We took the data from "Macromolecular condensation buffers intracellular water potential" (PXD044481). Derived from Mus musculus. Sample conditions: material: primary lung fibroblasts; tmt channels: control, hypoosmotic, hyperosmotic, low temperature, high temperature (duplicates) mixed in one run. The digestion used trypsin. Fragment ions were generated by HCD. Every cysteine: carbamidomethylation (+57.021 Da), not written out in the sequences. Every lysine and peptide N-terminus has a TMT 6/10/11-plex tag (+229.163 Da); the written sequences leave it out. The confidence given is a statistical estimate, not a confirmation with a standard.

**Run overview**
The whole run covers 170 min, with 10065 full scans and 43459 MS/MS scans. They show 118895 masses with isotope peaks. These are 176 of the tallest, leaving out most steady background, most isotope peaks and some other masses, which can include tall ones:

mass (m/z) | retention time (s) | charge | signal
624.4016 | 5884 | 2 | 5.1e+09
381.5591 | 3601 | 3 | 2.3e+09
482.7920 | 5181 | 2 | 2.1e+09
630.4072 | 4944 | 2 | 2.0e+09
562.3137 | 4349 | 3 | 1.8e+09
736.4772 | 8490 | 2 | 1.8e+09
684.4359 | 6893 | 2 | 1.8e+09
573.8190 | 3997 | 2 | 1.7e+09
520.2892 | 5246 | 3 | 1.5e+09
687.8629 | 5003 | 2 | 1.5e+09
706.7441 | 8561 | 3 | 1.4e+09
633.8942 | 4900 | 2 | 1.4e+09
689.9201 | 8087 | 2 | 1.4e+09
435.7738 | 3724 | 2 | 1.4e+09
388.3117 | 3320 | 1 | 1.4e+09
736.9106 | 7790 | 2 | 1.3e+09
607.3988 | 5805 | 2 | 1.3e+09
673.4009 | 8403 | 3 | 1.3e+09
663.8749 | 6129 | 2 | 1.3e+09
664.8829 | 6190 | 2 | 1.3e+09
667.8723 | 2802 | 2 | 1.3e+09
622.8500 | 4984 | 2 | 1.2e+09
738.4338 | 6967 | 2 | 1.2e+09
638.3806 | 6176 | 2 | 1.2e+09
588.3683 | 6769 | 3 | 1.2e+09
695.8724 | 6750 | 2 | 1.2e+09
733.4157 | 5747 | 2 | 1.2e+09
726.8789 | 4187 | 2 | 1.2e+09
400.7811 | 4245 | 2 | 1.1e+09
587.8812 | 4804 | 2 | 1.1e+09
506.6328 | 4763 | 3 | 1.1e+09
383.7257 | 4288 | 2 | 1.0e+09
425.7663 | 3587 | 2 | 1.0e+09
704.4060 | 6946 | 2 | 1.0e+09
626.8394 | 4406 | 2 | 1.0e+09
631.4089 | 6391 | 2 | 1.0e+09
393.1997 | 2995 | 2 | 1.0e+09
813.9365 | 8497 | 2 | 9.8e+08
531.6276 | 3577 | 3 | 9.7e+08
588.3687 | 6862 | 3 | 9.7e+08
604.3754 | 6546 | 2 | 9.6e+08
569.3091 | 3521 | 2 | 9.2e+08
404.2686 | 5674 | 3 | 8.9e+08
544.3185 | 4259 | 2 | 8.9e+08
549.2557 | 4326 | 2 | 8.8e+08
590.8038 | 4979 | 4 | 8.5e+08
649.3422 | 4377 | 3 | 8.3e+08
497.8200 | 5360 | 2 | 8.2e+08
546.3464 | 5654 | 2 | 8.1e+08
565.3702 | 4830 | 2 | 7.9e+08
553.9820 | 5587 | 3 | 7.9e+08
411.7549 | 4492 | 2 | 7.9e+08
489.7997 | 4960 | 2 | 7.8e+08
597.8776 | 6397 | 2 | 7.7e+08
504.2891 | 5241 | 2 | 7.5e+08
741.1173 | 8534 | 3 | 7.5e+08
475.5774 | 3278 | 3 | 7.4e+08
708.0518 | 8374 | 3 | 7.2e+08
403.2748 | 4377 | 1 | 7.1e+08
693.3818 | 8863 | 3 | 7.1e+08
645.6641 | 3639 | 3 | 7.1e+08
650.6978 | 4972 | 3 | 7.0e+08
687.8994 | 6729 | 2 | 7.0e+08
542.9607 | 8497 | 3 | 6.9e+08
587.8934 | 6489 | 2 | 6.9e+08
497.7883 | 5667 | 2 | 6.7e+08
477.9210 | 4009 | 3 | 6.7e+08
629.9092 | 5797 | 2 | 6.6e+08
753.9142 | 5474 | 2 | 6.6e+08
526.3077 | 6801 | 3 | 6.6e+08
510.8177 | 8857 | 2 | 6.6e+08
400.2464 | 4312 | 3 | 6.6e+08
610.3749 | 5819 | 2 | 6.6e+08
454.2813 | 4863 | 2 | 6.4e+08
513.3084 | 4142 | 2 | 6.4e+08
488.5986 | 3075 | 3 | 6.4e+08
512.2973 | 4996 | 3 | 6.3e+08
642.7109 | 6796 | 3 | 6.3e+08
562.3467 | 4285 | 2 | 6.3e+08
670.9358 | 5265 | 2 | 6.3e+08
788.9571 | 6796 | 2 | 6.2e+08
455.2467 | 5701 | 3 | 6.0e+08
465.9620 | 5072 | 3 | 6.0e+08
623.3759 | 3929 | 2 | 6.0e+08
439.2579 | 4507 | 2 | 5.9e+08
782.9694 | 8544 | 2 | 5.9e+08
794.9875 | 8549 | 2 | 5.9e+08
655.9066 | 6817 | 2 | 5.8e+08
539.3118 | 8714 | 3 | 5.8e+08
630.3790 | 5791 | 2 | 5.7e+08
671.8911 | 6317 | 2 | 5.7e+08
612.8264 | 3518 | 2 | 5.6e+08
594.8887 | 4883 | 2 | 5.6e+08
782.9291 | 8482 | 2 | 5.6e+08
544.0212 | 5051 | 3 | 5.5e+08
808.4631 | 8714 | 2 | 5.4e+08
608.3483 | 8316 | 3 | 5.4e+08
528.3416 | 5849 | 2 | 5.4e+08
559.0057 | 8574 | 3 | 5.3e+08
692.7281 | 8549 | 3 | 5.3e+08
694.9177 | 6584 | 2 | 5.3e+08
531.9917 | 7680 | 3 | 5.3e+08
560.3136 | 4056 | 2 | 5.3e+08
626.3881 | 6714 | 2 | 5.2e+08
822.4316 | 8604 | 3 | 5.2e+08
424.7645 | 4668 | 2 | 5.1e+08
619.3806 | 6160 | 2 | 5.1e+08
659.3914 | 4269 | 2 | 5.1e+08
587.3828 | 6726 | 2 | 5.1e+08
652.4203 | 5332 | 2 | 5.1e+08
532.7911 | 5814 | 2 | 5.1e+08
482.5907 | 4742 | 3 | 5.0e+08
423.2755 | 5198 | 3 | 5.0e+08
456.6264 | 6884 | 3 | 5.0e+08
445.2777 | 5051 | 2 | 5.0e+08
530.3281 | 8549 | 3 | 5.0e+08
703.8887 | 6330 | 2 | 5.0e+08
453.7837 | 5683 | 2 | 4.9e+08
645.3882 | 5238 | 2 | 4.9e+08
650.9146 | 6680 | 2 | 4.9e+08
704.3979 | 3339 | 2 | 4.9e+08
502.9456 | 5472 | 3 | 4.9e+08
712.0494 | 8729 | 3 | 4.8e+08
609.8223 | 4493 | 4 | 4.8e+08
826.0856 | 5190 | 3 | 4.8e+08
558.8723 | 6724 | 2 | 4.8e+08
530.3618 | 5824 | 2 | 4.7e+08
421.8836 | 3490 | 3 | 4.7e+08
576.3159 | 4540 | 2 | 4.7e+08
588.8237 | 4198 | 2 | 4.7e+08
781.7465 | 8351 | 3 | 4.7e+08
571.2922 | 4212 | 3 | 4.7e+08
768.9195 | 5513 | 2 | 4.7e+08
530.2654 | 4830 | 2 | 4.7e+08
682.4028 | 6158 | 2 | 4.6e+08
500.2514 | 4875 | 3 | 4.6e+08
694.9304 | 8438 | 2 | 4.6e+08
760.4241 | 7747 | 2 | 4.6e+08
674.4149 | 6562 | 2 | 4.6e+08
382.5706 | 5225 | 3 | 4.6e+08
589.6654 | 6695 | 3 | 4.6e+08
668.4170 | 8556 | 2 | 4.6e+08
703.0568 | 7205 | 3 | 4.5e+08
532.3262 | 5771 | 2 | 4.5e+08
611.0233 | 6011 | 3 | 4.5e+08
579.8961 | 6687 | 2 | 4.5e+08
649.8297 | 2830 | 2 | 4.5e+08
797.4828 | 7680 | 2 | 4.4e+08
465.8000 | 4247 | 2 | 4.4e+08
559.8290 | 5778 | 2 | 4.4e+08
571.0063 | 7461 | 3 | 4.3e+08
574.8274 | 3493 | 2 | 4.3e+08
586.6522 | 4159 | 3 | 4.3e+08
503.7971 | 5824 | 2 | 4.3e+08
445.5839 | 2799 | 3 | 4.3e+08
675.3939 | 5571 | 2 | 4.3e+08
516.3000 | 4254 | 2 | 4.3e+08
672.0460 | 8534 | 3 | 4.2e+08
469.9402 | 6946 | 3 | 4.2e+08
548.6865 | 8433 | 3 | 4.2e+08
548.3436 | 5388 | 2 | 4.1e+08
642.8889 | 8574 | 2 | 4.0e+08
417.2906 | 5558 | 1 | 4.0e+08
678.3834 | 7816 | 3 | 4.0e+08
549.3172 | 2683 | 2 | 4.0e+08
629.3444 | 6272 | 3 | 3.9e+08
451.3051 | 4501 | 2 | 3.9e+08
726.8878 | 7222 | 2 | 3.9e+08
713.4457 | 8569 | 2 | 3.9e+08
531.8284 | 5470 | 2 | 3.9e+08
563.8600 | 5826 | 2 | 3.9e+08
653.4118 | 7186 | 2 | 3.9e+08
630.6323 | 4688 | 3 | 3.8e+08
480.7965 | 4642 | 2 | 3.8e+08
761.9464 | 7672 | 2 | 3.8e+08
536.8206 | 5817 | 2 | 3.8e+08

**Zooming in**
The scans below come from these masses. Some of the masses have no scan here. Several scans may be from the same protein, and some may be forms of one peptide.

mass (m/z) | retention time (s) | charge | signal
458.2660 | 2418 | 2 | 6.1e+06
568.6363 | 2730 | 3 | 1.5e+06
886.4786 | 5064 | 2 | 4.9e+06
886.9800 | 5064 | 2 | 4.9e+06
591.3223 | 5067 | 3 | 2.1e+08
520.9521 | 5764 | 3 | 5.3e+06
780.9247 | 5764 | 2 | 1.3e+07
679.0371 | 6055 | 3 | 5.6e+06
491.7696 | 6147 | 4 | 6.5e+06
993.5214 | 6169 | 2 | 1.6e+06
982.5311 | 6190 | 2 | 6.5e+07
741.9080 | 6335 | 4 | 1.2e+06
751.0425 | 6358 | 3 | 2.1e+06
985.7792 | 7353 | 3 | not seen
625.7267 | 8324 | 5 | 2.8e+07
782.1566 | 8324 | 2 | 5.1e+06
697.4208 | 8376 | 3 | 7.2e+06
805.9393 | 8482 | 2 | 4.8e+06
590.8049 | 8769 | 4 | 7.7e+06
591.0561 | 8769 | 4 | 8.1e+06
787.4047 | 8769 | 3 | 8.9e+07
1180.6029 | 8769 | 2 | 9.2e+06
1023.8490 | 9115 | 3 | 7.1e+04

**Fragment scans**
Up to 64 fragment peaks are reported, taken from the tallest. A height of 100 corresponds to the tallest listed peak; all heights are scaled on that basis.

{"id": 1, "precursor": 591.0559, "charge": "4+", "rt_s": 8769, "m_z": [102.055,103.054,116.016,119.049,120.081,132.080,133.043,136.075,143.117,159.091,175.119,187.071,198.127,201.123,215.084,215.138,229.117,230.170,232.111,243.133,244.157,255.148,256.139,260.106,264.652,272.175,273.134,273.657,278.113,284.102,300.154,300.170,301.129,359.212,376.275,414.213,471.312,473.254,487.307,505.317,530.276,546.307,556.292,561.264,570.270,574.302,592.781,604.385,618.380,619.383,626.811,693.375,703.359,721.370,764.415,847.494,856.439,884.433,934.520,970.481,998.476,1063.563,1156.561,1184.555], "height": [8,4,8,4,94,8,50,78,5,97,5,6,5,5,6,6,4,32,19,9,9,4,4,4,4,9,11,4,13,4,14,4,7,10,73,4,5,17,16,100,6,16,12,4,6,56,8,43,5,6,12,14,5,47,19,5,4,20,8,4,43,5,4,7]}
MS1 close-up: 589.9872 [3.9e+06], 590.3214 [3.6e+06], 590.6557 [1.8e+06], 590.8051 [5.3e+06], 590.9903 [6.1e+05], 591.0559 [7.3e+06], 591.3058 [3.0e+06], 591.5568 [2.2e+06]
Peak annotations:
* 376.275 = y1
* 505.317 = y2
* 604.385 = y3
* 764.415 = y4
* 934.520 = y6
* 1063.563 = y7
* 359.212 = b1
* 473.254 = b2
* 574.302 = b3
* 721.370 = b4
* 884.433 = b5
* 998.476 = b6
* 1184.555 = b7
* 487.307 = y2-H2O
* 244.157 = y2-H2O 2+
* 556.292 = b3-H2O
* 703.359 = b4-H2O
* 546.307 = a3
* 693.375 = a4
* 856.439 = a5
* 970.481 = a6
* 1156.561 = a7
* 187.071 = EG internal
* 201.123 = VE-CO internal
* 215.138 = LE-CO internal
* 229.117 = VE internal
* 232.111 = CV-CO internal
* 243.133 = LE internal
* 260.106 = CV internal
* 272.175 = WL-CO internal
* 273.134 = NW-CO internal
* 278.113 = YN internal
* 300.154 = LEG internal
* 300.170 = WL internal
* 301.129 = NW internal
* 414.213 = NWL internal
* 102.055 = immonium E
* 120.081 = immonium F
* 133.043 = immonium C(cam)
* 136.075 = immonium Y
* 159.091 = immonium W
* 230.170 = cleaved tag
Likeliest peptide: ENTFYNWLEGLCVEK at M+1
Conf.: 0.99

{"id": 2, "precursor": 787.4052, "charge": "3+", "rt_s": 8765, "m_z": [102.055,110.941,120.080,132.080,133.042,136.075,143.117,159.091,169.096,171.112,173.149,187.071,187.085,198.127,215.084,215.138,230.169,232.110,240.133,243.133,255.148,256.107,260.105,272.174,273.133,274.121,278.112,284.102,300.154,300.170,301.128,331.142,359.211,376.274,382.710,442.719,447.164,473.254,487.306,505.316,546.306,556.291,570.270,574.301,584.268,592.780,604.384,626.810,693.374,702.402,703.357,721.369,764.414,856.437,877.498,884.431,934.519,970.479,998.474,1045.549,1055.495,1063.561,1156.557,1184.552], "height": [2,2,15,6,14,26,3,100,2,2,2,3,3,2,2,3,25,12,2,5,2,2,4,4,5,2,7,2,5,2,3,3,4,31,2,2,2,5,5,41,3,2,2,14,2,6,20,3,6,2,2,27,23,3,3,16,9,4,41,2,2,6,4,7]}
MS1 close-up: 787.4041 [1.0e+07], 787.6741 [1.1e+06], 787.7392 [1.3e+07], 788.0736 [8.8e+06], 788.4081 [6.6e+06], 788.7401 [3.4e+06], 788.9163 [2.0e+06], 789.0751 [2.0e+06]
Peak annotations:
* 376.274 = y1
* 505.316 = y2
* 604.384 = y3
* 764.414 = y4
* 382.710 = y4 2+
* 877.498 = y5
* 934.519 = y6
* 1063.561 = y7
* 359.211 = b1
* 473.254 = b2
* 574.301 = b3
* 721.369 = b4
* 884.431 = b5
* 998.474 = b6
* 1184.552 = b7
* 487.306 = y2-H2O
* 1045.549 = y7-H2O
* 556.291 = b3-H2O
* 703.357 = b4-H2O
* 546.306 = a3
* 693.374 = a4
* 856.437 = a5
* 970.479 = a6
* 1156.557 = a7
* 143.117 = GL-CO internal
* 171.112 = GL internal
* 187.071 = EG internal
* 215.138 = LE-CO internal
* 232.110 = CV-CO internal
* 243.133 = LE internal
* 260.105 = CV internal
* 272.174 = WL-CO internal
* 273.133 = NW-CO internal
* 274.121 = LC internal
* 278.112 = YN internal
* 300.154 = LEG internal
* 300.170 = WL internal
* 301.128 = NW internal
* 331.142 = GLC internal
* 102.055 = immonium E
* 120.080 = immonium F
* 133.042 = immonium C(cam)
* 136.075 = immonium Y
* 159.091 = immonium W
* 230.169 = cleaved tag
Likeliest peptide: ENTFYNWLEGLCVEK
Conf.: 0.99

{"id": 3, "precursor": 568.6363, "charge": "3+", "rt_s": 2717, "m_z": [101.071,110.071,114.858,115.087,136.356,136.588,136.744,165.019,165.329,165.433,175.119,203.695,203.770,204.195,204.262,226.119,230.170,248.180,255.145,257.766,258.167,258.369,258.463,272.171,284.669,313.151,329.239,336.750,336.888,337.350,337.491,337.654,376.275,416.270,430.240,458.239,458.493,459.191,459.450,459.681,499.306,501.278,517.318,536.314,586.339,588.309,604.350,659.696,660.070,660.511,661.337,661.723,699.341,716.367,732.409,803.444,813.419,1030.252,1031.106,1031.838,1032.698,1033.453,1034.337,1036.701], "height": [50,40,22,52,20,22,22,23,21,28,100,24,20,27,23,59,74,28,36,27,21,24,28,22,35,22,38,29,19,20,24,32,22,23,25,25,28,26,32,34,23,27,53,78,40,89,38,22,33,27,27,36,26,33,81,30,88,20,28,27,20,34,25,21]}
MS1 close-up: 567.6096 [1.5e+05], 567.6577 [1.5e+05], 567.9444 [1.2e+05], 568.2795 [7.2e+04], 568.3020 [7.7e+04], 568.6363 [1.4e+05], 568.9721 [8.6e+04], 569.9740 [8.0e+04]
Peak annotations:
* 175.119 = y1
* 272.171 = y2
* 136.588 = y2 2+
* 430.240 = y4
* 501.278 = y5
* 588.309 = y6
* 716.367 = y7
* 813.419 = y8
* 329.239 = b1
* 416.270 = b2
* 517.318 = b3
* 604.350 = b4
* 732.409 = b5
* 803.444 = b6
* 255.145 = y2-NH3
* 699.341 = y7-NH3
* 499.306 = b3-H2O
* 586.339 = b4-H2O
* 313.151 = SPQ internal
* 101.071 = immonium Q
* 230.170 = cleaved tag
Likeliest peptide: VSTSQASPQSAASPR at M+1
Conf.: 0.99

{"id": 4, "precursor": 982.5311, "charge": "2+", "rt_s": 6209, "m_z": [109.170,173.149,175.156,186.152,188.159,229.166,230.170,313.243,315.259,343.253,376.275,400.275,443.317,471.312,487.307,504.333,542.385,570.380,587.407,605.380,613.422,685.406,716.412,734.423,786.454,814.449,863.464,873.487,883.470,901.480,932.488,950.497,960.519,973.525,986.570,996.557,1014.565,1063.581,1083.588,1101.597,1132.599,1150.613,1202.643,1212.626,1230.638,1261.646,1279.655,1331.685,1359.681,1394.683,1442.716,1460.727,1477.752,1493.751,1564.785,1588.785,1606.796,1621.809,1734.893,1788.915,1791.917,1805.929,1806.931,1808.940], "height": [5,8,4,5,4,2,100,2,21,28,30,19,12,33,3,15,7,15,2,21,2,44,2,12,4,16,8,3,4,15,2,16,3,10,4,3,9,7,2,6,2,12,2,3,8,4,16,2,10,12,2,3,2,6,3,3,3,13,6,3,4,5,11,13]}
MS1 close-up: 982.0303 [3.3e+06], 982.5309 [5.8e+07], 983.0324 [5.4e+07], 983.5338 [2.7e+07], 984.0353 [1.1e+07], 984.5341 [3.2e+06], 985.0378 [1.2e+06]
Peak annotations:
* 376.275 = y1
* 504.333 = y2
* 605.380 = y3
* 734.423 = y4
* 863.464 = y5
* 950.497 = y6
* 1063.581 = y7
* 1150.613 = y8
* 1279.655 = y9
* 1394.683 = y10
* 1493.751 = y11
* 1564.785 = y12
* 1621.809 = y13
* 343.253 = b1
* 400.275 = b2
* 471.312 = b3
* 570.380 = b4
* 685.406 = b5
* 814.449 = b6
* 901.480 = b7
* 1014.565 = b8
* 1101.597 = b9
* 1230.638 = b10
* 1359.681 = b11
* 1460.727 = b12
* 1588.785 = b13
* 487.307 = y2-NH3
* 716.412 = y4-H2O
* 932.488 = y6-H2O
* 1132.599 = y8-H2O
* 1261.646 = y9-H2O
* 883.470 = b7-H2O
* 996.557 = b8-H2O
* 1083.588 = b9-H2O
* 1212.626 = b10-H2O
* 1442.716 = b12-H2O
* 315.259 = a1
* 443.317 = a3
* 542.385 = a4
* 786.454 = a6
* 873.487 = a7
* 986.570 = a8
* 1202.643 = a10
* 1331.685 = a11
* 973.525 = p-H2O 2+
* 230.170 = cleaved tag
Likeliest peptide: LGAVDESLSEETQK
Conf.: 0.99

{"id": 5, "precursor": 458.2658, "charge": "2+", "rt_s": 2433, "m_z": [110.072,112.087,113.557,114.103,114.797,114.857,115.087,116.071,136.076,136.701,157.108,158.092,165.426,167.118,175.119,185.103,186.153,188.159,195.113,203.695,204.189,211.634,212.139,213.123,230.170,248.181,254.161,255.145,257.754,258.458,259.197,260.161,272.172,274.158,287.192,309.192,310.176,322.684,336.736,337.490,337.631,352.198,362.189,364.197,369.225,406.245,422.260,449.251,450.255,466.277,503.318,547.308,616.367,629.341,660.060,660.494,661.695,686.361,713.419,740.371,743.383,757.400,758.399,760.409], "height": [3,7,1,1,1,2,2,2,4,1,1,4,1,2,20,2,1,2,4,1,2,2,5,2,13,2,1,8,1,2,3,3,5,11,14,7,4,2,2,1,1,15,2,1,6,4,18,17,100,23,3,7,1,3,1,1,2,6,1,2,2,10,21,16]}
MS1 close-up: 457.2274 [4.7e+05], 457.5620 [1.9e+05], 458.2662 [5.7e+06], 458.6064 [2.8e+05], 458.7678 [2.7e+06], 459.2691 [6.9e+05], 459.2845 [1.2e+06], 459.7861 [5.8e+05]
Peak annotations: nothing assigned
Likeliest peptide: unassigned

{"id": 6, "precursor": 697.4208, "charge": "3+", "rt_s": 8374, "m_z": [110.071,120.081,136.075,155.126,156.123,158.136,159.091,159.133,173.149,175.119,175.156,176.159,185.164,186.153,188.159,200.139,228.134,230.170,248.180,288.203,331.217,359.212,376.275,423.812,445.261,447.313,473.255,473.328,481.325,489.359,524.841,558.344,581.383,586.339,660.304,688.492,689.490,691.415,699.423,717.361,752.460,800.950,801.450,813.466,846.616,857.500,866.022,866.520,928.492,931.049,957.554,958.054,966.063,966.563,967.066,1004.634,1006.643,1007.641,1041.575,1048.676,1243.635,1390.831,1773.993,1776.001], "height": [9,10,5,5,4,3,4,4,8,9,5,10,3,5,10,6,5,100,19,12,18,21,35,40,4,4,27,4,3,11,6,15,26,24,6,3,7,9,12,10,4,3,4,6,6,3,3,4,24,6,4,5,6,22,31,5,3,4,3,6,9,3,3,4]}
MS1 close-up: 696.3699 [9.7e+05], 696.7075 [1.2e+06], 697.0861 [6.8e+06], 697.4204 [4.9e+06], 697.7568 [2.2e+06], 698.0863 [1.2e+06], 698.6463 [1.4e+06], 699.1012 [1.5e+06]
Peak annotations:
* 376.275 = y1
* 489.359 = y2
* 846.616 = y3
* 423.812 = y3 2+
* 481.325 = y4 2+
* 1048.676 = y5
* 524.841 = y5 2+
* 581.383 = y6 2+
* 1390.831 = y8
* 752.460 = y9 2+
* 866.022 = y11 2+
* 359.212 = b1
* 473.255 = b2
* 586.339 = b3
* 699.423 = b4
* 813.466 = b5
* 928.492 = b6
* 1041.575 = b7
* 1243.635 = b9
* 800.950 = b10 2+
* 857.500 = b11 2+
* 331.217 = a1
* 445.261 = a2
* 558.344 = a3
* 691.415 = p-NH3 3+
* 200.139 = NI-CO internal
* 228.134 = NI internal
* 230.170 = cleaved tag
* 801.450 = b10 2+ isotope
* 866.520 = y11 2+ isotope
Likeliest peptide: ENIINDLSDKLK at M+1
Conf.: 0.99

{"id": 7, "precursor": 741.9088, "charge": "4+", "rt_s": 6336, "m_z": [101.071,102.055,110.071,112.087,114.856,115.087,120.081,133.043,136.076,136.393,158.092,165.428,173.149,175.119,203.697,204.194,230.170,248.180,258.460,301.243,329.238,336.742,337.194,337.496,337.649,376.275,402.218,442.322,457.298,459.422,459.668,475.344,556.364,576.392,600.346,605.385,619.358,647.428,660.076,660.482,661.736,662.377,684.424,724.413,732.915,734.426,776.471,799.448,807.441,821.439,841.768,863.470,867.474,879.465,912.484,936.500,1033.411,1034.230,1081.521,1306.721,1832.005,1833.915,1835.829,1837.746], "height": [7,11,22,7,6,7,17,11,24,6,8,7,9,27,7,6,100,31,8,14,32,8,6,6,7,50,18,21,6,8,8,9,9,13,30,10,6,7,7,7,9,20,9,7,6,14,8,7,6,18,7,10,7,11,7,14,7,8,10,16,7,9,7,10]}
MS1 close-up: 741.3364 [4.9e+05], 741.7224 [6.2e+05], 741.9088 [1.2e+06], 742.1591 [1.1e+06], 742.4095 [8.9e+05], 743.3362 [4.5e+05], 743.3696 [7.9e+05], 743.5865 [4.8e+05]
Peak annotations:
* 175.119 = y1
* 600.346 = y6
* 662.377 = y12 2+
* 841.768 = y19 3+
* 879.465 = y20 3+
* 329.238 = b1
* 442.322 = b2
* 605.385 = b3
* 734.426 = b4
* 863.470 = b5
* 821.439 = b9 2+
* 158.092 = y1-NH3
* 867.474 = y8-NH3
* 1306.721 = y12-NH3
* 301.243 = a1
* 684.424 = KPQT internal
* 724.413 = PQTIQR internal
* 101.071 = immonium Q
* 102.055 = immonium E
* 112.087 = immonium R-NH3
* 120.081 = immonium F
* 133.043 = immonium C(cam)
* 136.076 = immonium Y
* 230.170 = cleaved tag
Likeliest peptide: VIYEENCFKPQTIQRPLASGR
Conf.: 0.90

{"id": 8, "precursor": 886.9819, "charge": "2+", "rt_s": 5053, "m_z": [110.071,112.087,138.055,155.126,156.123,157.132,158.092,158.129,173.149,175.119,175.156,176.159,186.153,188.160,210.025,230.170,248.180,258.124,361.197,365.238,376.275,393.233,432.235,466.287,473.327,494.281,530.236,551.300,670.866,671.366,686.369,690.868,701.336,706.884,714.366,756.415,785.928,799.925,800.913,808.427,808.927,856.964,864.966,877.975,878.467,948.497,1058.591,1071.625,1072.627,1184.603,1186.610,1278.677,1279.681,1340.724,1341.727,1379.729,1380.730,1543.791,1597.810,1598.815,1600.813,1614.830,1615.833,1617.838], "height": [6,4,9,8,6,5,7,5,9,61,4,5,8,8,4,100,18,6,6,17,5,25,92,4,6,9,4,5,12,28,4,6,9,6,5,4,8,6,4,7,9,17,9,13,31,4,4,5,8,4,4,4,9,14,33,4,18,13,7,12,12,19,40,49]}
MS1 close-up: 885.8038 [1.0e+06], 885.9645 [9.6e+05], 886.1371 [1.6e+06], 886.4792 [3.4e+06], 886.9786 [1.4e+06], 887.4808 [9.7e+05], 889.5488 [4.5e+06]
Peak annotations:
* 175.119 = y1
* 361.197 = y2
* 432.235 = y3
* 701.336 = y6
* 1058.591 = y7
* 1278.677 = y9
* 1379.729 = y10
* 393.233 = b1
* 494.281 = b2
* 551.300 = b3
* 714.366 = b4
* 1071.625 = b5
* 1340.724 = b8
* 670.866 = b8 2+
* 158.092 = y1-NH3
* 530.236 = y4-NH3
* 365.238 = a1
* 466.287 = a2
* 686.369 = a4
* 112.087 = immonium R-NH3
* 230.170 = cleaved tag
* 671.366 = b8 2+ isotope
* 1072.627 = b5 isotope
* 1279.681 = y9 isotope
* 1341.727 = b8 isotope
* 1380.730 = y10 isotope
Likeliest peptide: YTGYKGPDAWR at M+1
Conf.: 0.99

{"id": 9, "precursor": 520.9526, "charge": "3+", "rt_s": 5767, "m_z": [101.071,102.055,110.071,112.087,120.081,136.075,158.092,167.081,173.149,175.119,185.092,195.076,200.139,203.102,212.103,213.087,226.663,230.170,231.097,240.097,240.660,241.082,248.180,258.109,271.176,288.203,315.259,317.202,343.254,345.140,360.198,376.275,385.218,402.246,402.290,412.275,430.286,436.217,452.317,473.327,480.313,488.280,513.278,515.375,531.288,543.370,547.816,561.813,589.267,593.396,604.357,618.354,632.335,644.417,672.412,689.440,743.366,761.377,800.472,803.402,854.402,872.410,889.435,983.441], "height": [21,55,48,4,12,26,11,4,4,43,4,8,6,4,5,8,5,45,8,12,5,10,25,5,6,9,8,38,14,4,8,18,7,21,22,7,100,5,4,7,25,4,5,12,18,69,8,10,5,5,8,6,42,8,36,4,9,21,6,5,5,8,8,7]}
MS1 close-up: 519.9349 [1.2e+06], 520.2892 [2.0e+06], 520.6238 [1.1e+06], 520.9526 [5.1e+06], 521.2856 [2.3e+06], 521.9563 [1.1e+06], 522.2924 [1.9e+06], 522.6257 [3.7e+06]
Peak annotations:
* 175.119 = y1
* 288.203 = y2
* 402.246 = y3
* 531.288 = y4
* 632.335 = y5
* 761.377 = y6
* 889.435 = y7
* 317.202 = b1
* 430.286 = b2
* 543.370 = b3
* 672.412 = b4
* 800.472 = b5
* 158.092 = y1-NH3
* 271.176 = y2-NH3
* 385.218 = y3-NH3
* 513.278 = y4-H2O
* 743.366 = y6-H2O
* 872.410 = y7-NH3
* 436.217 = y7-H2O 2+
* 412.275 = b2-H2O
* 402.290 = a2
* 515.375 = a3
* 644.417 = a4
* 203.102 = ET-CO internal
* 213.087 = ET-H2O internal
* 231.097 = ET internal
* 240.097 = EQ-H2O internal
* 258.109 = EQ internal
* 345.140 = TEN internal
* 101.071 = immonium Q
* 102.055 = immonium E
* 112.087 = immonium R-NH3
* 230.170 = cleaved tag
Likeliest peptide: SLLEQETENLR
Conf.: 0.99
Apparently also in the isolation window: IHLYTLNDNAR/3 at m/z 520.29, with y3 360.198, b2 480.313, y5 589.267, b3 593.396, y7 803.402

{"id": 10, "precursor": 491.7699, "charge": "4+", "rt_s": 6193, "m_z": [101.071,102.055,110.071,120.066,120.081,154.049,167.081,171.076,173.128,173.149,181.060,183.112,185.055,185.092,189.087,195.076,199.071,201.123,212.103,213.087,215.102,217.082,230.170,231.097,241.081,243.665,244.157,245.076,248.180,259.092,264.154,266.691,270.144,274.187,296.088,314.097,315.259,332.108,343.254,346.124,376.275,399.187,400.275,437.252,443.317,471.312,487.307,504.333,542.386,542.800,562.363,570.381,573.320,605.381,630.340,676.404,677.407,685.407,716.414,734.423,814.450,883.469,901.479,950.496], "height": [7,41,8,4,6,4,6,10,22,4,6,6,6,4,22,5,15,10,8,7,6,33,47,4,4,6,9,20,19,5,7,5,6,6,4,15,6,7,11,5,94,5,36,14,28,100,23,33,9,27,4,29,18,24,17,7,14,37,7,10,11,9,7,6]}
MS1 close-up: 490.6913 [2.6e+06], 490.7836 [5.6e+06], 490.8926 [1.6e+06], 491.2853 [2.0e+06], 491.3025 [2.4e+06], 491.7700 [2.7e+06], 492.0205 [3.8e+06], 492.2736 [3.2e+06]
Same neutral mass as scan 4, in a different charge state and at about the same time. Recurring here: scan 4's b5, b6, b7, y1, y2, y3, y4 and y6.
Peak annotations:
* 376.275 = y1
* 504.333 = y2
* 605.381 = y3
* 734.423 = y4
* 950.496 = y6
* 343.254 = b1
* 400.275 = b2
* 471.312 = b3
* 570.381 = b4
* 685.407 = b5
* 814.450 = b6
* 901.479 = b7
* 487.307 = y2-NH3
* 244.157 = y2-NH3 2+
* 716.414 = y4-H2O
* 883.469 = b7-H2O
* 315.259 = a1
* 443.317 = a3
* 542.386 = a4
* 173.128 = SL-CO internal
* 183.112 = SL-H2O internal
* 189.087 = ES-CO internal
* 199.071 = ES-H2O internal
* 201.123 = SL internal
* 213.087 = ET-H2O internal
* 215.102 = VD internal
* 217.082 = ES internal
* 231.097 = ET internal
* 241.081 = EE-H2O internal
* 245.076 = DE internal
* 259.092 = EE internal
* 314.097 = DES-H2O internal
* 332.108 = DES internal
* 346.124 = SEE internal
* 101.071 = immonium Q
* 102.055 = immonium E
* 230.170 = cleaved tag
Likeliest peptide: LGAVDESLSEETQK
Conf.: 0.99

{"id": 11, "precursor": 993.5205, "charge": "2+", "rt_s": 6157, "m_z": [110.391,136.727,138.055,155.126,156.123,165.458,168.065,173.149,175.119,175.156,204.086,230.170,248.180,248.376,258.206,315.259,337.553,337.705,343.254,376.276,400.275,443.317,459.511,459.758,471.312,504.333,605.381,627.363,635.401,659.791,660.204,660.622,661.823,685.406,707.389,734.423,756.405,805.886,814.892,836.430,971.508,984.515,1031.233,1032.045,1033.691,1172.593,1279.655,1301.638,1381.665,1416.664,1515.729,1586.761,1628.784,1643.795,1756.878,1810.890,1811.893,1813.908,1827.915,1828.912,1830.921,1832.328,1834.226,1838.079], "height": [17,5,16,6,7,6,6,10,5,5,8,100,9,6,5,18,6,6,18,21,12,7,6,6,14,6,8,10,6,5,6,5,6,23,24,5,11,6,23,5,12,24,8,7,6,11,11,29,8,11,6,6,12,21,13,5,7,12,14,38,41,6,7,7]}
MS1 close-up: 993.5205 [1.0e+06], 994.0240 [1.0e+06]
Relative to scan 10, the neutral mass is about 21.98 Da heavier. The peaks in common include scan 10's b1, b2, b3, b5, y1, y2 and y3. Moved by the same mass: that scan's y4 to 756.405.
Peak annotations:
* 376.276 = y1
* 504.333 = y2
* 605.381 = y3
* 756.405 = y4
* 1172.593 = y8
* 1301.638 = y9
* 1416.664 = y10
* 1515.729 = y11
* 1586.761 = y12
* 1643.795 = y13
* 343.254 = b1
* 400.275 = b2
* 471.312 = b3
* 685.406 = b5
* 1381.665 = b11
* 315.259 = a1
* 443.317 = a3
* 984.515 = p-H2O 2+
* 230.170 = cleaved tag
Likeliest peptide: LGAVDESLSEETQK plus a sodium ion in place of a proton (+21.982 Da), site not determined
Conf.: 0.90

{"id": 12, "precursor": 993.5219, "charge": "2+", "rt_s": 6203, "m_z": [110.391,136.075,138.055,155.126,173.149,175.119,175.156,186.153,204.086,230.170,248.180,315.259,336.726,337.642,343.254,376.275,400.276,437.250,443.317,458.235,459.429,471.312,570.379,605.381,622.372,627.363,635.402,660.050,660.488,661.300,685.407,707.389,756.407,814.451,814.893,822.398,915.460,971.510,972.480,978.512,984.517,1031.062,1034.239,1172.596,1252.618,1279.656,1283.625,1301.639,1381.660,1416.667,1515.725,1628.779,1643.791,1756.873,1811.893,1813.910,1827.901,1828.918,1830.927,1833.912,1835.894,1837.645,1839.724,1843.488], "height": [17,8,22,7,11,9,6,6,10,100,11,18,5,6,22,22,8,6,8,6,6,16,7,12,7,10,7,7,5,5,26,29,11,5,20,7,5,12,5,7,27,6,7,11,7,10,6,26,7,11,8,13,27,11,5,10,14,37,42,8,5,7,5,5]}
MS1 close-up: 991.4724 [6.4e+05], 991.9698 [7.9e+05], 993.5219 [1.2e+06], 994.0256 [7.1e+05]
Same precursor as scan 11. A modification may sit on another residue here, which would move the fragments between the two sites. Shared peaks include scan 11's b11, y1, y3, y8, y9, y10, y11 and y13.
Peak annotations:
* 376.275 = y1
* 605.381 = y3
* 972.480 = y6
* 1172.596 = y8
* 1301.639 = y9
* 1416.667 = y10
* 1515.725 = y11
* 1643.791 = y13
* 822.398 = y13 2+
* 343.254 = b1
* 400.276 = b2
* 471.312 = b3
* 570.379 = b4
* 685.407 = b5
* 814.451 = b6
* 1252.618 = b10
* 1381.660 = b11
* 1283.625 = y9-H2O
* 315.259 = a1
* 443.317 = a3
* 984.517 = p-H2O 2+
* 230.170 = cleaved tag
Likeliest peptide: LGAVDESLSEETQK with a sodium ion in place of a proton (+21.982 Da); the site is not settled
Conf.: 0.90

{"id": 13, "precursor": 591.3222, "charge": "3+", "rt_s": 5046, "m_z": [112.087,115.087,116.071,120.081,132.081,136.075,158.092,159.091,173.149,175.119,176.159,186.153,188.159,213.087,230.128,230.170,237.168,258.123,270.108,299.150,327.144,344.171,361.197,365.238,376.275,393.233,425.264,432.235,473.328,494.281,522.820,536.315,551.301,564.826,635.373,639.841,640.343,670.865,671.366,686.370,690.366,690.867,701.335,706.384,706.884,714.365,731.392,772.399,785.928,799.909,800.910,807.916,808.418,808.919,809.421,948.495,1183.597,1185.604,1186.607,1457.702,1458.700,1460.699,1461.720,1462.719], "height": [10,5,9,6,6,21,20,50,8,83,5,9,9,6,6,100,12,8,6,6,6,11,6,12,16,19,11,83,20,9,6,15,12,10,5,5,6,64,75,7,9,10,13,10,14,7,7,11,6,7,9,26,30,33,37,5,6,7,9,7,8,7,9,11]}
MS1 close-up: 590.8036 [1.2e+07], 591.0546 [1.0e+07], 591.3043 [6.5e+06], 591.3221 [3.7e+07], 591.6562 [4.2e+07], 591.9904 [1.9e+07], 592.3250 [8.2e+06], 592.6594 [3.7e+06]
Peak annotations:
* 175.119 = y1
* 361.197 = y2
* 432.235 = y3
* 701.335 = y6
* 639.841 = y9 2+
* 690.366 = y10 2+
* 393.233 = b1
* 494.281 = b2
* 551.301 = b3
* 714.365 = b4
* 536.315 = b5 2+
* 564.826 = b6 2+
* 670.865 = b8 2+
* 706.384 = b9 2+
* 158.092 = y1-NH3
* 344.171 = y2-NH3
* 365.238 = a1
* 686.370 = a4
* 213.087 = PD internal
* 230.128 = AW-CO internal
* 258.123 = AW internal
* 270.108 = GPD internal
* 635.373 = GYKG internal
* 112.087 = immonium R-NH3
* 136.075 = immonium Y
* 159.091 = immonium W
* 230.170 = cleaved tag
* 640.343 = y9 2+ isotope
* 671.366 = b8 2+ isotope
* 690.867 = y10 2+ isotope
* 706.884 = b9 2+ isotope
Likeliest peptide: YTGYKGPDAWR
Conf.: 0.99

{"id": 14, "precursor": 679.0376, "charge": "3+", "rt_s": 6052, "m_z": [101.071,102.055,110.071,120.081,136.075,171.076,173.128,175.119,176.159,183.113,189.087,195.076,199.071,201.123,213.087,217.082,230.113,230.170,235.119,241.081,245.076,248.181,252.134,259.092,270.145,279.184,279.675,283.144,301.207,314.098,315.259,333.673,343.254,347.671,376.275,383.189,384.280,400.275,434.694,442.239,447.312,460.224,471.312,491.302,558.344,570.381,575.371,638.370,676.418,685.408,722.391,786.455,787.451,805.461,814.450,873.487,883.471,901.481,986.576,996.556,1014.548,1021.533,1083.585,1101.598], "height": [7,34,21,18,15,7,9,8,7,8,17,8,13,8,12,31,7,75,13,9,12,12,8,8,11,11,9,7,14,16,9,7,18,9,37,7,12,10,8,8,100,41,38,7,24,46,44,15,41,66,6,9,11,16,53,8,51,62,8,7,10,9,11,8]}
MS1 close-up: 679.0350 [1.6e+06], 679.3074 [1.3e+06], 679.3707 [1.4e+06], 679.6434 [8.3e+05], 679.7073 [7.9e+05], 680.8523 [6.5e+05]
Against scan 10, the neutral mass is about 71.04 Da heavier. Shared peaks include scan 10's b1, b2, b3, b4, b5, b6 and b7. Moved by the same mass: scan 10's y1 to 447.312 (y2 here), y2 to 575.371 (y3 here), y3 to 676.418 (y4 here), y4 to 805.461 (y5 here), y6 to 1021.533 (y7 here).
Peak annotations:
* 447.312 = y2
* 575.371 = y3
* 676.418 = y4
* 805.461 = y5
* 1021.533 = y7
* 343.254 = b1
* 400.275 = b2
* 471.312 = b3
* 570.381 = b4
* 685.408 = b5
* 814.450 = b6
* 901.481 = b7
* 1101.598 = b9
* 558.344 = y3-NH3
* 279.675 = y3-NH3 2+
* 787.451 = y5-H2O
* 883.471 = b7-H2O
* 996.556 = b8-H2O
* 1083.585 = b9-H2O
* 315.259 = a1
* 786.455 = a6
* 873.487 = a7
* 173.128 = SL-CO internal
* 183.113 = SL-H2O internal
* 189.087 = ES-CO internal
* 199.071 = ES-H2O internal
* 201.123 = SL internal
* 217.082 = ES internal
* 230.113 = TQ internal
* 241.081 = EE-H2O internal
* 245.076 = DE internal
* 259.092 = EE internal
* 101.071 = immonium Q
* 102.055 = immonium E
* 230.170 = cleaved tag
Likeliest peptide: LGAVDESLSEETQKA
Conf.: 0.99

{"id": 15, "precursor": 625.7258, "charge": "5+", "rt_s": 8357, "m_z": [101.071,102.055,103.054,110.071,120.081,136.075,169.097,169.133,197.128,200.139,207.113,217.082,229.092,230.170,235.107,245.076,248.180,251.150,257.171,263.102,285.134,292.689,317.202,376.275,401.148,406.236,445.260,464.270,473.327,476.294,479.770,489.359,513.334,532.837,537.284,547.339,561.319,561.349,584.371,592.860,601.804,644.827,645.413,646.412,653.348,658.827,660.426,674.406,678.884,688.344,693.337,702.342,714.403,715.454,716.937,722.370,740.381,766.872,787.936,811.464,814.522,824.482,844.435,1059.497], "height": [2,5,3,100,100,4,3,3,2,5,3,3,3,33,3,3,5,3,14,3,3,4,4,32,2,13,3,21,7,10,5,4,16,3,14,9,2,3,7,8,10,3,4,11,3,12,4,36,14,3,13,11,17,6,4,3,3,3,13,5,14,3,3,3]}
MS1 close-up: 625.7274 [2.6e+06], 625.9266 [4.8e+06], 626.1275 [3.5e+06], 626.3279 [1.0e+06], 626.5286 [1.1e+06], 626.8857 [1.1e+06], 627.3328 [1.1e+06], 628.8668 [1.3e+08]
Peak annotations:
* 376.275 = y1
* 513.334 = y2
* 257.171 = y2 2+
* 584.371 = y3
* 292.689 = y3 2+
* 592.860 = y6 2+
* 678.884 = y8 2+
* 714.403 = y9 2+
* 787.936 = y10 2+
* 317.202 = b1
* 464.270 = b2
* 561.319 = b3
* 674.406 = b4
* 811.464 = b5
* 406.236 = b5 2+
* 479.770 = b6 2+
* 537.284 = b7 2+
* 601.804 = b8 2+
* 658.827 = b9 2+
* 702.342 = b10 2+
* 693.337 = b10-H2O 2+
* 766.872 = b11-H2O 2+
* 646.412 = a4
* 207.113 = SF-CO internal
* 217.082 = DE-CO internal
* 235.107 = SF internal
* 245.076 = DE internal
* 251.150 = LH internal
* 263.102 = FD internal
* 285.134 = HF internal
* 102.055 = immonium E
* 110.071 = immonium H
* 120.081 = immonium F
* 230.170 = cleaved tag
Likeliest peptide: SFPLHFDENSFFAGDKNEAHK
Conf.: 0.99

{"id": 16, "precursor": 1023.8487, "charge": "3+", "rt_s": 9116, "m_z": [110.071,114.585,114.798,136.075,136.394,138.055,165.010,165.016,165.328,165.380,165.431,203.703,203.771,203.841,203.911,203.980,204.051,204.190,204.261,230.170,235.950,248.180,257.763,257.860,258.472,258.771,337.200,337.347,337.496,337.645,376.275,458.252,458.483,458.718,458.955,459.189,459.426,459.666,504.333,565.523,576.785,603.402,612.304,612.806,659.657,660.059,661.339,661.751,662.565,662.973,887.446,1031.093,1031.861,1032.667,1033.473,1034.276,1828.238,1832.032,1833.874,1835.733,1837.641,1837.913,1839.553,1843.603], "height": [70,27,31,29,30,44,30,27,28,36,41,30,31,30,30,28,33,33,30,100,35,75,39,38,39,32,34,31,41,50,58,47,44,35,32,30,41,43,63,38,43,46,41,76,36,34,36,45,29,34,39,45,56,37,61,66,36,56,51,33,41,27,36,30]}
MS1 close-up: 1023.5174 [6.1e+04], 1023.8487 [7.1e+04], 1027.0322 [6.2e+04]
Peak annotations: nothing assigned
Likeliest peptide: unknown

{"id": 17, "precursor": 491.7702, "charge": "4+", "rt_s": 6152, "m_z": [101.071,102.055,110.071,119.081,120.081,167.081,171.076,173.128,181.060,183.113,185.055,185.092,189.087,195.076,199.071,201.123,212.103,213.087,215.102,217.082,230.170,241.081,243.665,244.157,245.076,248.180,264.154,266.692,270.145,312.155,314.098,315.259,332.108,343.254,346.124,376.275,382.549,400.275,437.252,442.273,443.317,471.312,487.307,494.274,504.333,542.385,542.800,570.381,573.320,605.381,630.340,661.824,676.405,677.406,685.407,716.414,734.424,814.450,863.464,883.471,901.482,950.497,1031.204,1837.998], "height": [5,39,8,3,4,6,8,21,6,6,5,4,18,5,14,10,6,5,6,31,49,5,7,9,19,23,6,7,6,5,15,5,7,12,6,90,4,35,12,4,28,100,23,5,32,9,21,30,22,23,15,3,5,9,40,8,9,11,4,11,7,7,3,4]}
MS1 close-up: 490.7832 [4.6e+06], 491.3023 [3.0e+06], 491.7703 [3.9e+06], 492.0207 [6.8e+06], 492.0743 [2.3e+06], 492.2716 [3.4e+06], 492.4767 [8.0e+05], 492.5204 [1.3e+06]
The same precursor as scan 10. Shared peaks include that scan's b5, b6, b7, y1, y2, y3, y4 and y6.
Peak annotations:
* 376.275 = y1
* 504.333 = y2
* 605.381 = y3
* 734.424 = y4
* 863.464 = y5
* 950.497 = y6
* 343.254 = b1
* 400.275 = b2
* 471.312 = b3
* 570.381 = b4
* 685.407 = b5
* 814.450 = b6
* 901.482 = b7
* 487.307 = y2-NH3
* 244.157 = y2-NH3 2+
* 716.414 = y4-H2O
* 883.471 = b7-H2O
* 315.259 = a1
* 443.317 = a3
* 542.385 = a4
* 173.128 = SL-CO internal
* 183.113 = SL-H2O internal
* 189.087 = ES-CO internal
* 199.071 = ES-H2O internal
* 201.123 = SL internal
* 215.102 = VD internal
* 217.082 = ES internal
* 245.076 = DE internal
* 314.098 = DES-H2O internal
* 332.108 = DES internal
* 346.124 = SEE internal
* 101.071 = immonium Q
* 102.055 = immonium E
* 230.170 = cleaved tag
Likeliest peptide: LGAVDESLSEETQK
Conf.: 0.99

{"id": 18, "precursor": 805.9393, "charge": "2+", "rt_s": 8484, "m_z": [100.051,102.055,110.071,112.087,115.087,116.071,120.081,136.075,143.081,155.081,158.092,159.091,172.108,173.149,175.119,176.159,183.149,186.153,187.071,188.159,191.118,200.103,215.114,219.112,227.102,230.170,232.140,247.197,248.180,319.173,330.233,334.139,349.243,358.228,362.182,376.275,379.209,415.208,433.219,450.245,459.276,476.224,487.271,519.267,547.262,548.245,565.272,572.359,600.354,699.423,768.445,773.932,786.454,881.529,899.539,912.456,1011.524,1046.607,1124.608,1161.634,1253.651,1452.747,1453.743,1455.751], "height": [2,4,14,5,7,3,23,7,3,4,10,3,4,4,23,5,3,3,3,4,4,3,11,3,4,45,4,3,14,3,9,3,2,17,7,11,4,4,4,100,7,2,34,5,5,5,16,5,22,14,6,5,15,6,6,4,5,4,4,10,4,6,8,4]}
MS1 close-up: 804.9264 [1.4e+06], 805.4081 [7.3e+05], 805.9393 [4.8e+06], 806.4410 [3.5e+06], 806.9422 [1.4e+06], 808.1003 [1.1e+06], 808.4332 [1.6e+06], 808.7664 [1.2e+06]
Peak annotations:
* 175.119 = y1
* 232.140 = y2
* 379.209 = y3
* 450.245 = y4
* 565.272 = y5
* 912.456 = y8
* 1011.524 = y9
* 1124.608 = y10
* 1253.651 = y11
* 358.228 = b1
* 487.271 = b2
* 600.354 = b3
* 699.423 = b4
* 786.454 = b5
* 899.539 = b6
* 1046.607 = b7
* 1161.634 = b8
* 158.092 = y1-NH3
* 215.114 = y2-NH3
* 362.182 = y3-NH3
* 433.219 = y4-NH3
* 548.245 = y5-NH3
* 768.445 = b5-H2O
* 881.529 = b6-H2O
* 330.233 = a1
* 459.276 = a2
* 572.359 = a3
* 187.071 = N[+0.9840]A internal
* 191.118 = AF-CO internal
* 219.112 = AF internal
* 334.139 = FN[+0.9840]A internal
* 102.055 = immonium E
* 112.087 = immonium R-NH3
* 120.081 = immonium F
* 230.170 = cleaved tag
Likeliest peptide: QEIVSLFN[+0.9840]AFGR
Conf.: 0.99

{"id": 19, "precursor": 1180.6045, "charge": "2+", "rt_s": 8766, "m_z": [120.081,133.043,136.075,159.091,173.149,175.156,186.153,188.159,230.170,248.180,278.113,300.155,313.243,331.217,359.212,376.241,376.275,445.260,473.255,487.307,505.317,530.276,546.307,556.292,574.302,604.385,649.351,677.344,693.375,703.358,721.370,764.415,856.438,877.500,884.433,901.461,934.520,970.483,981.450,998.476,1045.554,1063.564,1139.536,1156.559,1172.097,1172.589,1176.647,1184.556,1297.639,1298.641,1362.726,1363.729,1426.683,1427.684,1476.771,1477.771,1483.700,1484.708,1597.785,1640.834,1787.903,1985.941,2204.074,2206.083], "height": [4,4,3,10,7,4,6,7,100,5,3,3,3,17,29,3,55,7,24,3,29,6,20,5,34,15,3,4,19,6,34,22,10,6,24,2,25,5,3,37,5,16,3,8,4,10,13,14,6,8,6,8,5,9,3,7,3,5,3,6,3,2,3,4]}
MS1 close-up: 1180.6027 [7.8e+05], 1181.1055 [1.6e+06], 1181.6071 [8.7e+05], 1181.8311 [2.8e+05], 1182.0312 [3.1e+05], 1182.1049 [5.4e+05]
The same neutral mass as scan 2, in a different charge state and at about the same time. Recurring here: scan 2's b7, y1, y2, y3, y4, y5, y6 and y7.
Peak annotations:
* 376.275 = y1
* 505.317 = y2
* 604.385 = y3
* 764.415 = y4
* 877.500 = y5
* 934.520 = y6
* 1063.564 = y7
* 1176.647 = y8
* 1362.726 = y9
* 1476.771 = y10
* 359.212 = b1
* 473.255 = b2
* 574.302 = b3
* 721.370 = b4
* 884.433 = b5
* 998.476 = b6
* 1184.556 = b7
* 1297.639 = b8
* 1426.683 = b9
* 1483.700 = b10
* 487.307 = y2-H2O
* 1045.554 = y7-H2O
* 556.292 = b3-H2O
* 703.358 = b4-H2O
* 981.450 = b6-NH3
* 331.217 = a1
* 445.260 = a2
* 546.307 = a3
* 693.375 = a4
* 856.438 = a5
* 970.483 = a6
* 1156.559 = a7
* 1172.097 = p-NH3 2+
* 278.113 = YN internal
* 300.155 = LEG internal
* 120.081 = immonium F
* 133.043 = immonium C(cam)
* 136.075 = immonium Y
* 159.091 = immonium W
* 230.170 = cleaved tag
* 1172.589 = p-NH3 2+ isotope
* 1298.641 = b8 isotope
* 1363.729 = y9 isotope
* 1484.708 = b10 isotope
Likeliest peptide: ENTFYNWLEGLCVEK
Conf.: 0.99

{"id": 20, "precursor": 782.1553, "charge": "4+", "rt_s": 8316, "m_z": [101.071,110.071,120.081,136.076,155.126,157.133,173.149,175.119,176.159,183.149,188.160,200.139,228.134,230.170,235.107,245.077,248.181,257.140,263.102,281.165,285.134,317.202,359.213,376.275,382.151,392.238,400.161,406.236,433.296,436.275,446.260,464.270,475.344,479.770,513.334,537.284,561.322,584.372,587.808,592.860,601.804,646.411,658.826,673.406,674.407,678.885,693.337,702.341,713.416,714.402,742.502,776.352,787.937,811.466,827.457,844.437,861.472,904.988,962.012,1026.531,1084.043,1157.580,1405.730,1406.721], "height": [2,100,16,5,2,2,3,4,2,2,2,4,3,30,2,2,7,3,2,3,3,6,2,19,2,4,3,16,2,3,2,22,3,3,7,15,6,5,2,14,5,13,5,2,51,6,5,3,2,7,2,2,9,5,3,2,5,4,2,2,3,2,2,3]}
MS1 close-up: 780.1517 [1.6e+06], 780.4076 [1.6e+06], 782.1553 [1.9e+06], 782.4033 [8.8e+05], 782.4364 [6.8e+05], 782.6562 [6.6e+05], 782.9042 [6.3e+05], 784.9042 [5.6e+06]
Peak annotations:
* 376.275 = y1
* 513.334 = y2
* 584.372 = y3
* 713.416 = y4
* 827.457 = y5
* 592.860 = y6 2+
* 678.885 = y8 2+
* 714.402 = y9 2+
* 787.937 = y10 2+
* 861.472 = y11 2+
* 904.988 = y12 2+
* 962.012 = y13 2+
* 1026.531 = y14 2+
* 1084.043 = y15 2+
* 1157.580 = y16 2+
* 317.202 = b1
* 464.270 = b2
* 561.322 = b3
* 674.407 = b4
* 811.466 = b5
* 406.236 = b5 2+
* 479.770 = b6 2+
* 537.284 = b7 2+
* 601.804 = b8 2+
* 658.826 = b9 2+
* 702.341 = b10 2+
* 446.260 = b2-H2O
* 693.337 = b10-H2O 2+
* 436.275 = a2
* 646.411 = a4
* 235.107 = SF internal
* 245.077 = DE internal
* 257.140 = HF-CO internal
* 263.102 = FD internal
* 285.134 = HF internal
* 400.161 = HFD internal
* 110.071 = immonium H
* 120.081 = immonium F
* 230.170 = cleaved tag
Likeliest peptide: SFPLHFDENSFFAGDKNEAHK at M+1
Conf.: 0.99

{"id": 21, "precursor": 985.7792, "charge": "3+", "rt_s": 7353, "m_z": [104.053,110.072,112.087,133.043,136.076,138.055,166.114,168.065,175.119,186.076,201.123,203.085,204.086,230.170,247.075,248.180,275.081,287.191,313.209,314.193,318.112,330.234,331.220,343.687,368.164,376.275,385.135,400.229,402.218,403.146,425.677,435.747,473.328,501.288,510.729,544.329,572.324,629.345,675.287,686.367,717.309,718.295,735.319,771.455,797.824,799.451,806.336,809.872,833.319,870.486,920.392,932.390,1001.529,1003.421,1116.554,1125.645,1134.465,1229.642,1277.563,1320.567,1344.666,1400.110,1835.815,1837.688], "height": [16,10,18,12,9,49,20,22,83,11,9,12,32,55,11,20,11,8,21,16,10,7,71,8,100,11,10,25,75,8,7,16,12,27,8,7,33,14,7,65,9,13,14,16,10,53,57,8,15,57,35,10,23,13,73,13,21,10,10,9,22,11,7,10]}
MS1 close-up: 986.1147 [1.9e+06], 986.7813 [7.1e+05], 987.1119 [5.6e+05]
Peak annotations:
* 175.119 = y1
* 331.220 = y2
* 166.114 = y2 2+
* 735.319 = y5
* 368.164 = y5 2+
* 425.677 = y6 2+
* 510.729 = y8 2+
* 806.336 = y13 2+
* 920.392 = y15 2+
* 1277.563 = y23 2+
* 287.191 = b1
* 402.218 = b2
* 501.288 = b3
* 572.324 = b4
* 629.345 = b5
* 686.367 = b6
* 799.451 = b7
* 870.486 = b8
* 1001.529 = b9
* 1116.554 = b10
* 1229.642 = b11
* 1344.666 = b12
* 313.209 = y2-H2O
* 314.193 = y2-NH3
* 717.309 = y5-H2O
* 718.295 = y5-NH3
* 833.319 = y6-NH3
* 932.390 = y7-NH3
* 1003.421 = y8-NH3
* 1134.465 = y9-NH3
* 1320.567 = y11-NH3
* 797.824 = y13-NH3 2+
* 544.329 = a4
* 771.455 = a7
* 203.085 = AM internal
* 247.075 = MD internal
* 275.081 = NC internal
* 318.112 = AMD internal
* 104.053 = immonium M
* 112.087 = immonium R-NH3
* 133.043 = immonium C(cam)
* 230.170 = cleaved tag
Likeliest peptide: GDVAGGLAMDIDNCSVMAVDCEDRR
Conf.: 0.99

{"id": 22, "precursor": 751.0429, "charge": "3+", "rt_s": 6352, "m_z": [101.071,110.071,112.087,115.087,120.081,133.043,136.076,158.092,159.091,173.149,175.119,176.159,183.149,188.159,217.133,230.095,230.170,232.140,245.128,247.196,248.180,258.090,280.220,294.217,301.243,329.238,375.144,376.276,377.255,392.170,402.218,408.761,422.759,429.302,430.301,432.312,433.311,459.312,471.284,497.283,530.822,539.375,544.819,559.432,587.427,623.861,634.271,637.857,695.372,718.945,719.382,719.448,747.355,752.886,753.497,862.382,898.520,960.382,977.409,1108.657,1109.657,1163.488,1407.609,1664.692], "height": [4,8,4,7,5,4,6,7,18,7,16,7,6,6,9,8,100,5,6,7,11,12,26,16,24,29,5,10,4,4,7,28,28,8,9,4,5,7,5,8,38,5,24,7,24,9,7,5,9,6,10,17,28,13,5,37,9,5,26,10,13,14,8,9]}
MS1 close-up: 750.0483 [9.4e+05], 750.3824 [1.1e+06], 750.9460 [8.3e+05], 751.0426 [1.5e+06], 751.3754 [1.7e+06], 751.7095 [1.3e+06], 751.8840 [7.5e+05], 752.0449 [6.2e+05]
Peak annotations:
* 175.119 = y1
* 232.140 = y2
* 392.170 = y3
* 634.271 = y5
* 747.355 = y6
* 862.382 = y7
* 977.409 = y8
* 1163.488 = y9
* 1407.609 = y11
* 1664.692 = y13
* 587.427 = b1
* 294.217 = b1 2+
* 422.759 = b3 2+
* 471.284 = b4 2+
* 544.819 = b5 2+
* 637.857 = b6 2+
* 695.372 = b7 2+
* 752.886 = b8 2+
* 158.092 = y1-NH3
* 375.144 = y3-NH3
* 960.382 = y8-NH3
* 559.432 = a1
* 101.071 = immonium Q
* 112.087 = immonium R-NH3
* 120.081 = immonium F
* 133.043 = immonium C(cam)
* 159.091 = immonium W
* 230.170 = cleaved tag
Likeliest peptide: KPCPFWN[+0.9840]DINQCGR
Conf.: 0.99

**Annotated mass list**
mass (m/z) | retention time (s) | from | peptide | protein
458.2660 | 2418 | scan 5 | no label | -
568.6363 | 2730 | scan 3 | VSTSQASPQSAASPR at M+1 | Rb1cc1
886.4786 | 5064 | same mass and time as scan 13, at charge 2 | YTGYKGPDAWR | Ero1a
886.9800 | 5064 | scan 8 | YTGYKGPDAWR at M+1 | Ero1a
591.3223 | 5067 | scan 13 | YTGYKGPDAWR | Ero1a
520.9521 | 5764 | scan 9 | SLLEQETENLR | Rb1cc1
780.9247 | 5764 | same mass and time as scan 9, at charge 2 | SLLEQETENLR | Rb1cc1
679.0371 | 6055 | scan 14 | LGAVDESLSEETQKA | Ero1a
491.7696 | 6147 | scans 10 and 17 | LGAVDESLSEETQK | Ero1a
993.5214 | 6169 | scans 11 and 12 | LGAVDESLSEETQK with a sodium ion in place of a proton (+21.982 Da); the site is not settled | Ero1a
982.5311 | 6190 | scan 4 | LGAVDESLSEETQK | Ero1a
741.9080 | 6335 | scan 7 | VIYEENCFKPQTIQRPLASGR | Ero1a
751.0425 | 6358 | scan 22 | KPCPFWN[+0.9840]DINQCGR | Ero1a
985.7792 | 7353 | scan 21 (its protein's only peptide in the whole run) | GDVAGGLAMDIDNCSVMAVDCEDRR | Appl1 (rests on one peptide)
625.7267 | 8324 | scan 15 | SFPLHFDENSFFAGDKNEAHK | Ero1a
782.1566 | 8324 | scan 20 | SFPLHFDENSFFAGDKNEAHK at M+1 | Ero1a
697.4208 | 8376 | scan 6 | ENIINDLSDKLK at M+1 | Rb1cc1
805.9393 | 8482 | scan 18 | QEIVSLFN[+0.9840]AFGR | Ero1a
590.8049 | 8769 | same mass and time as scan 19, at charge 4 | ENTFYNWLEGLCVEK | Ero1a
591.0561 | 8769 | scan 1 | ENTFYNWLEGLCVEK at M+1 | Ero1a
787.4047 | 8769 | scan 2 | ENTFYNWLEGLCVEK | Ero1a
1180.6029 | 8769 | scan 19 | ENTFYNWLEGLCVEK | Ero1a
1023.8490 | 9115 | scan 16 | no label | -

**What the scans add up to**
- Scans 1, 2, 4, 7, 8, 10, 11, 12, 13, 14, 15, 17, 18, 19, 20 and 22: 8 peptides of ERO1-like protein alpha (Ero1a, Q8R180). These scans cover residues 83-96, 136-150, 187-197, 201-221, 226-240, 349-369 and 434-445 of its 464 residues.
- Scans 3, 6 and 9: 3 peptides of RB1-inducible coiled-coil protein 1 (Rb1cc1, Q9ESK9). These scans cover residues 640-654, 1087-1097 and 1340-1351 of its 1588 residues.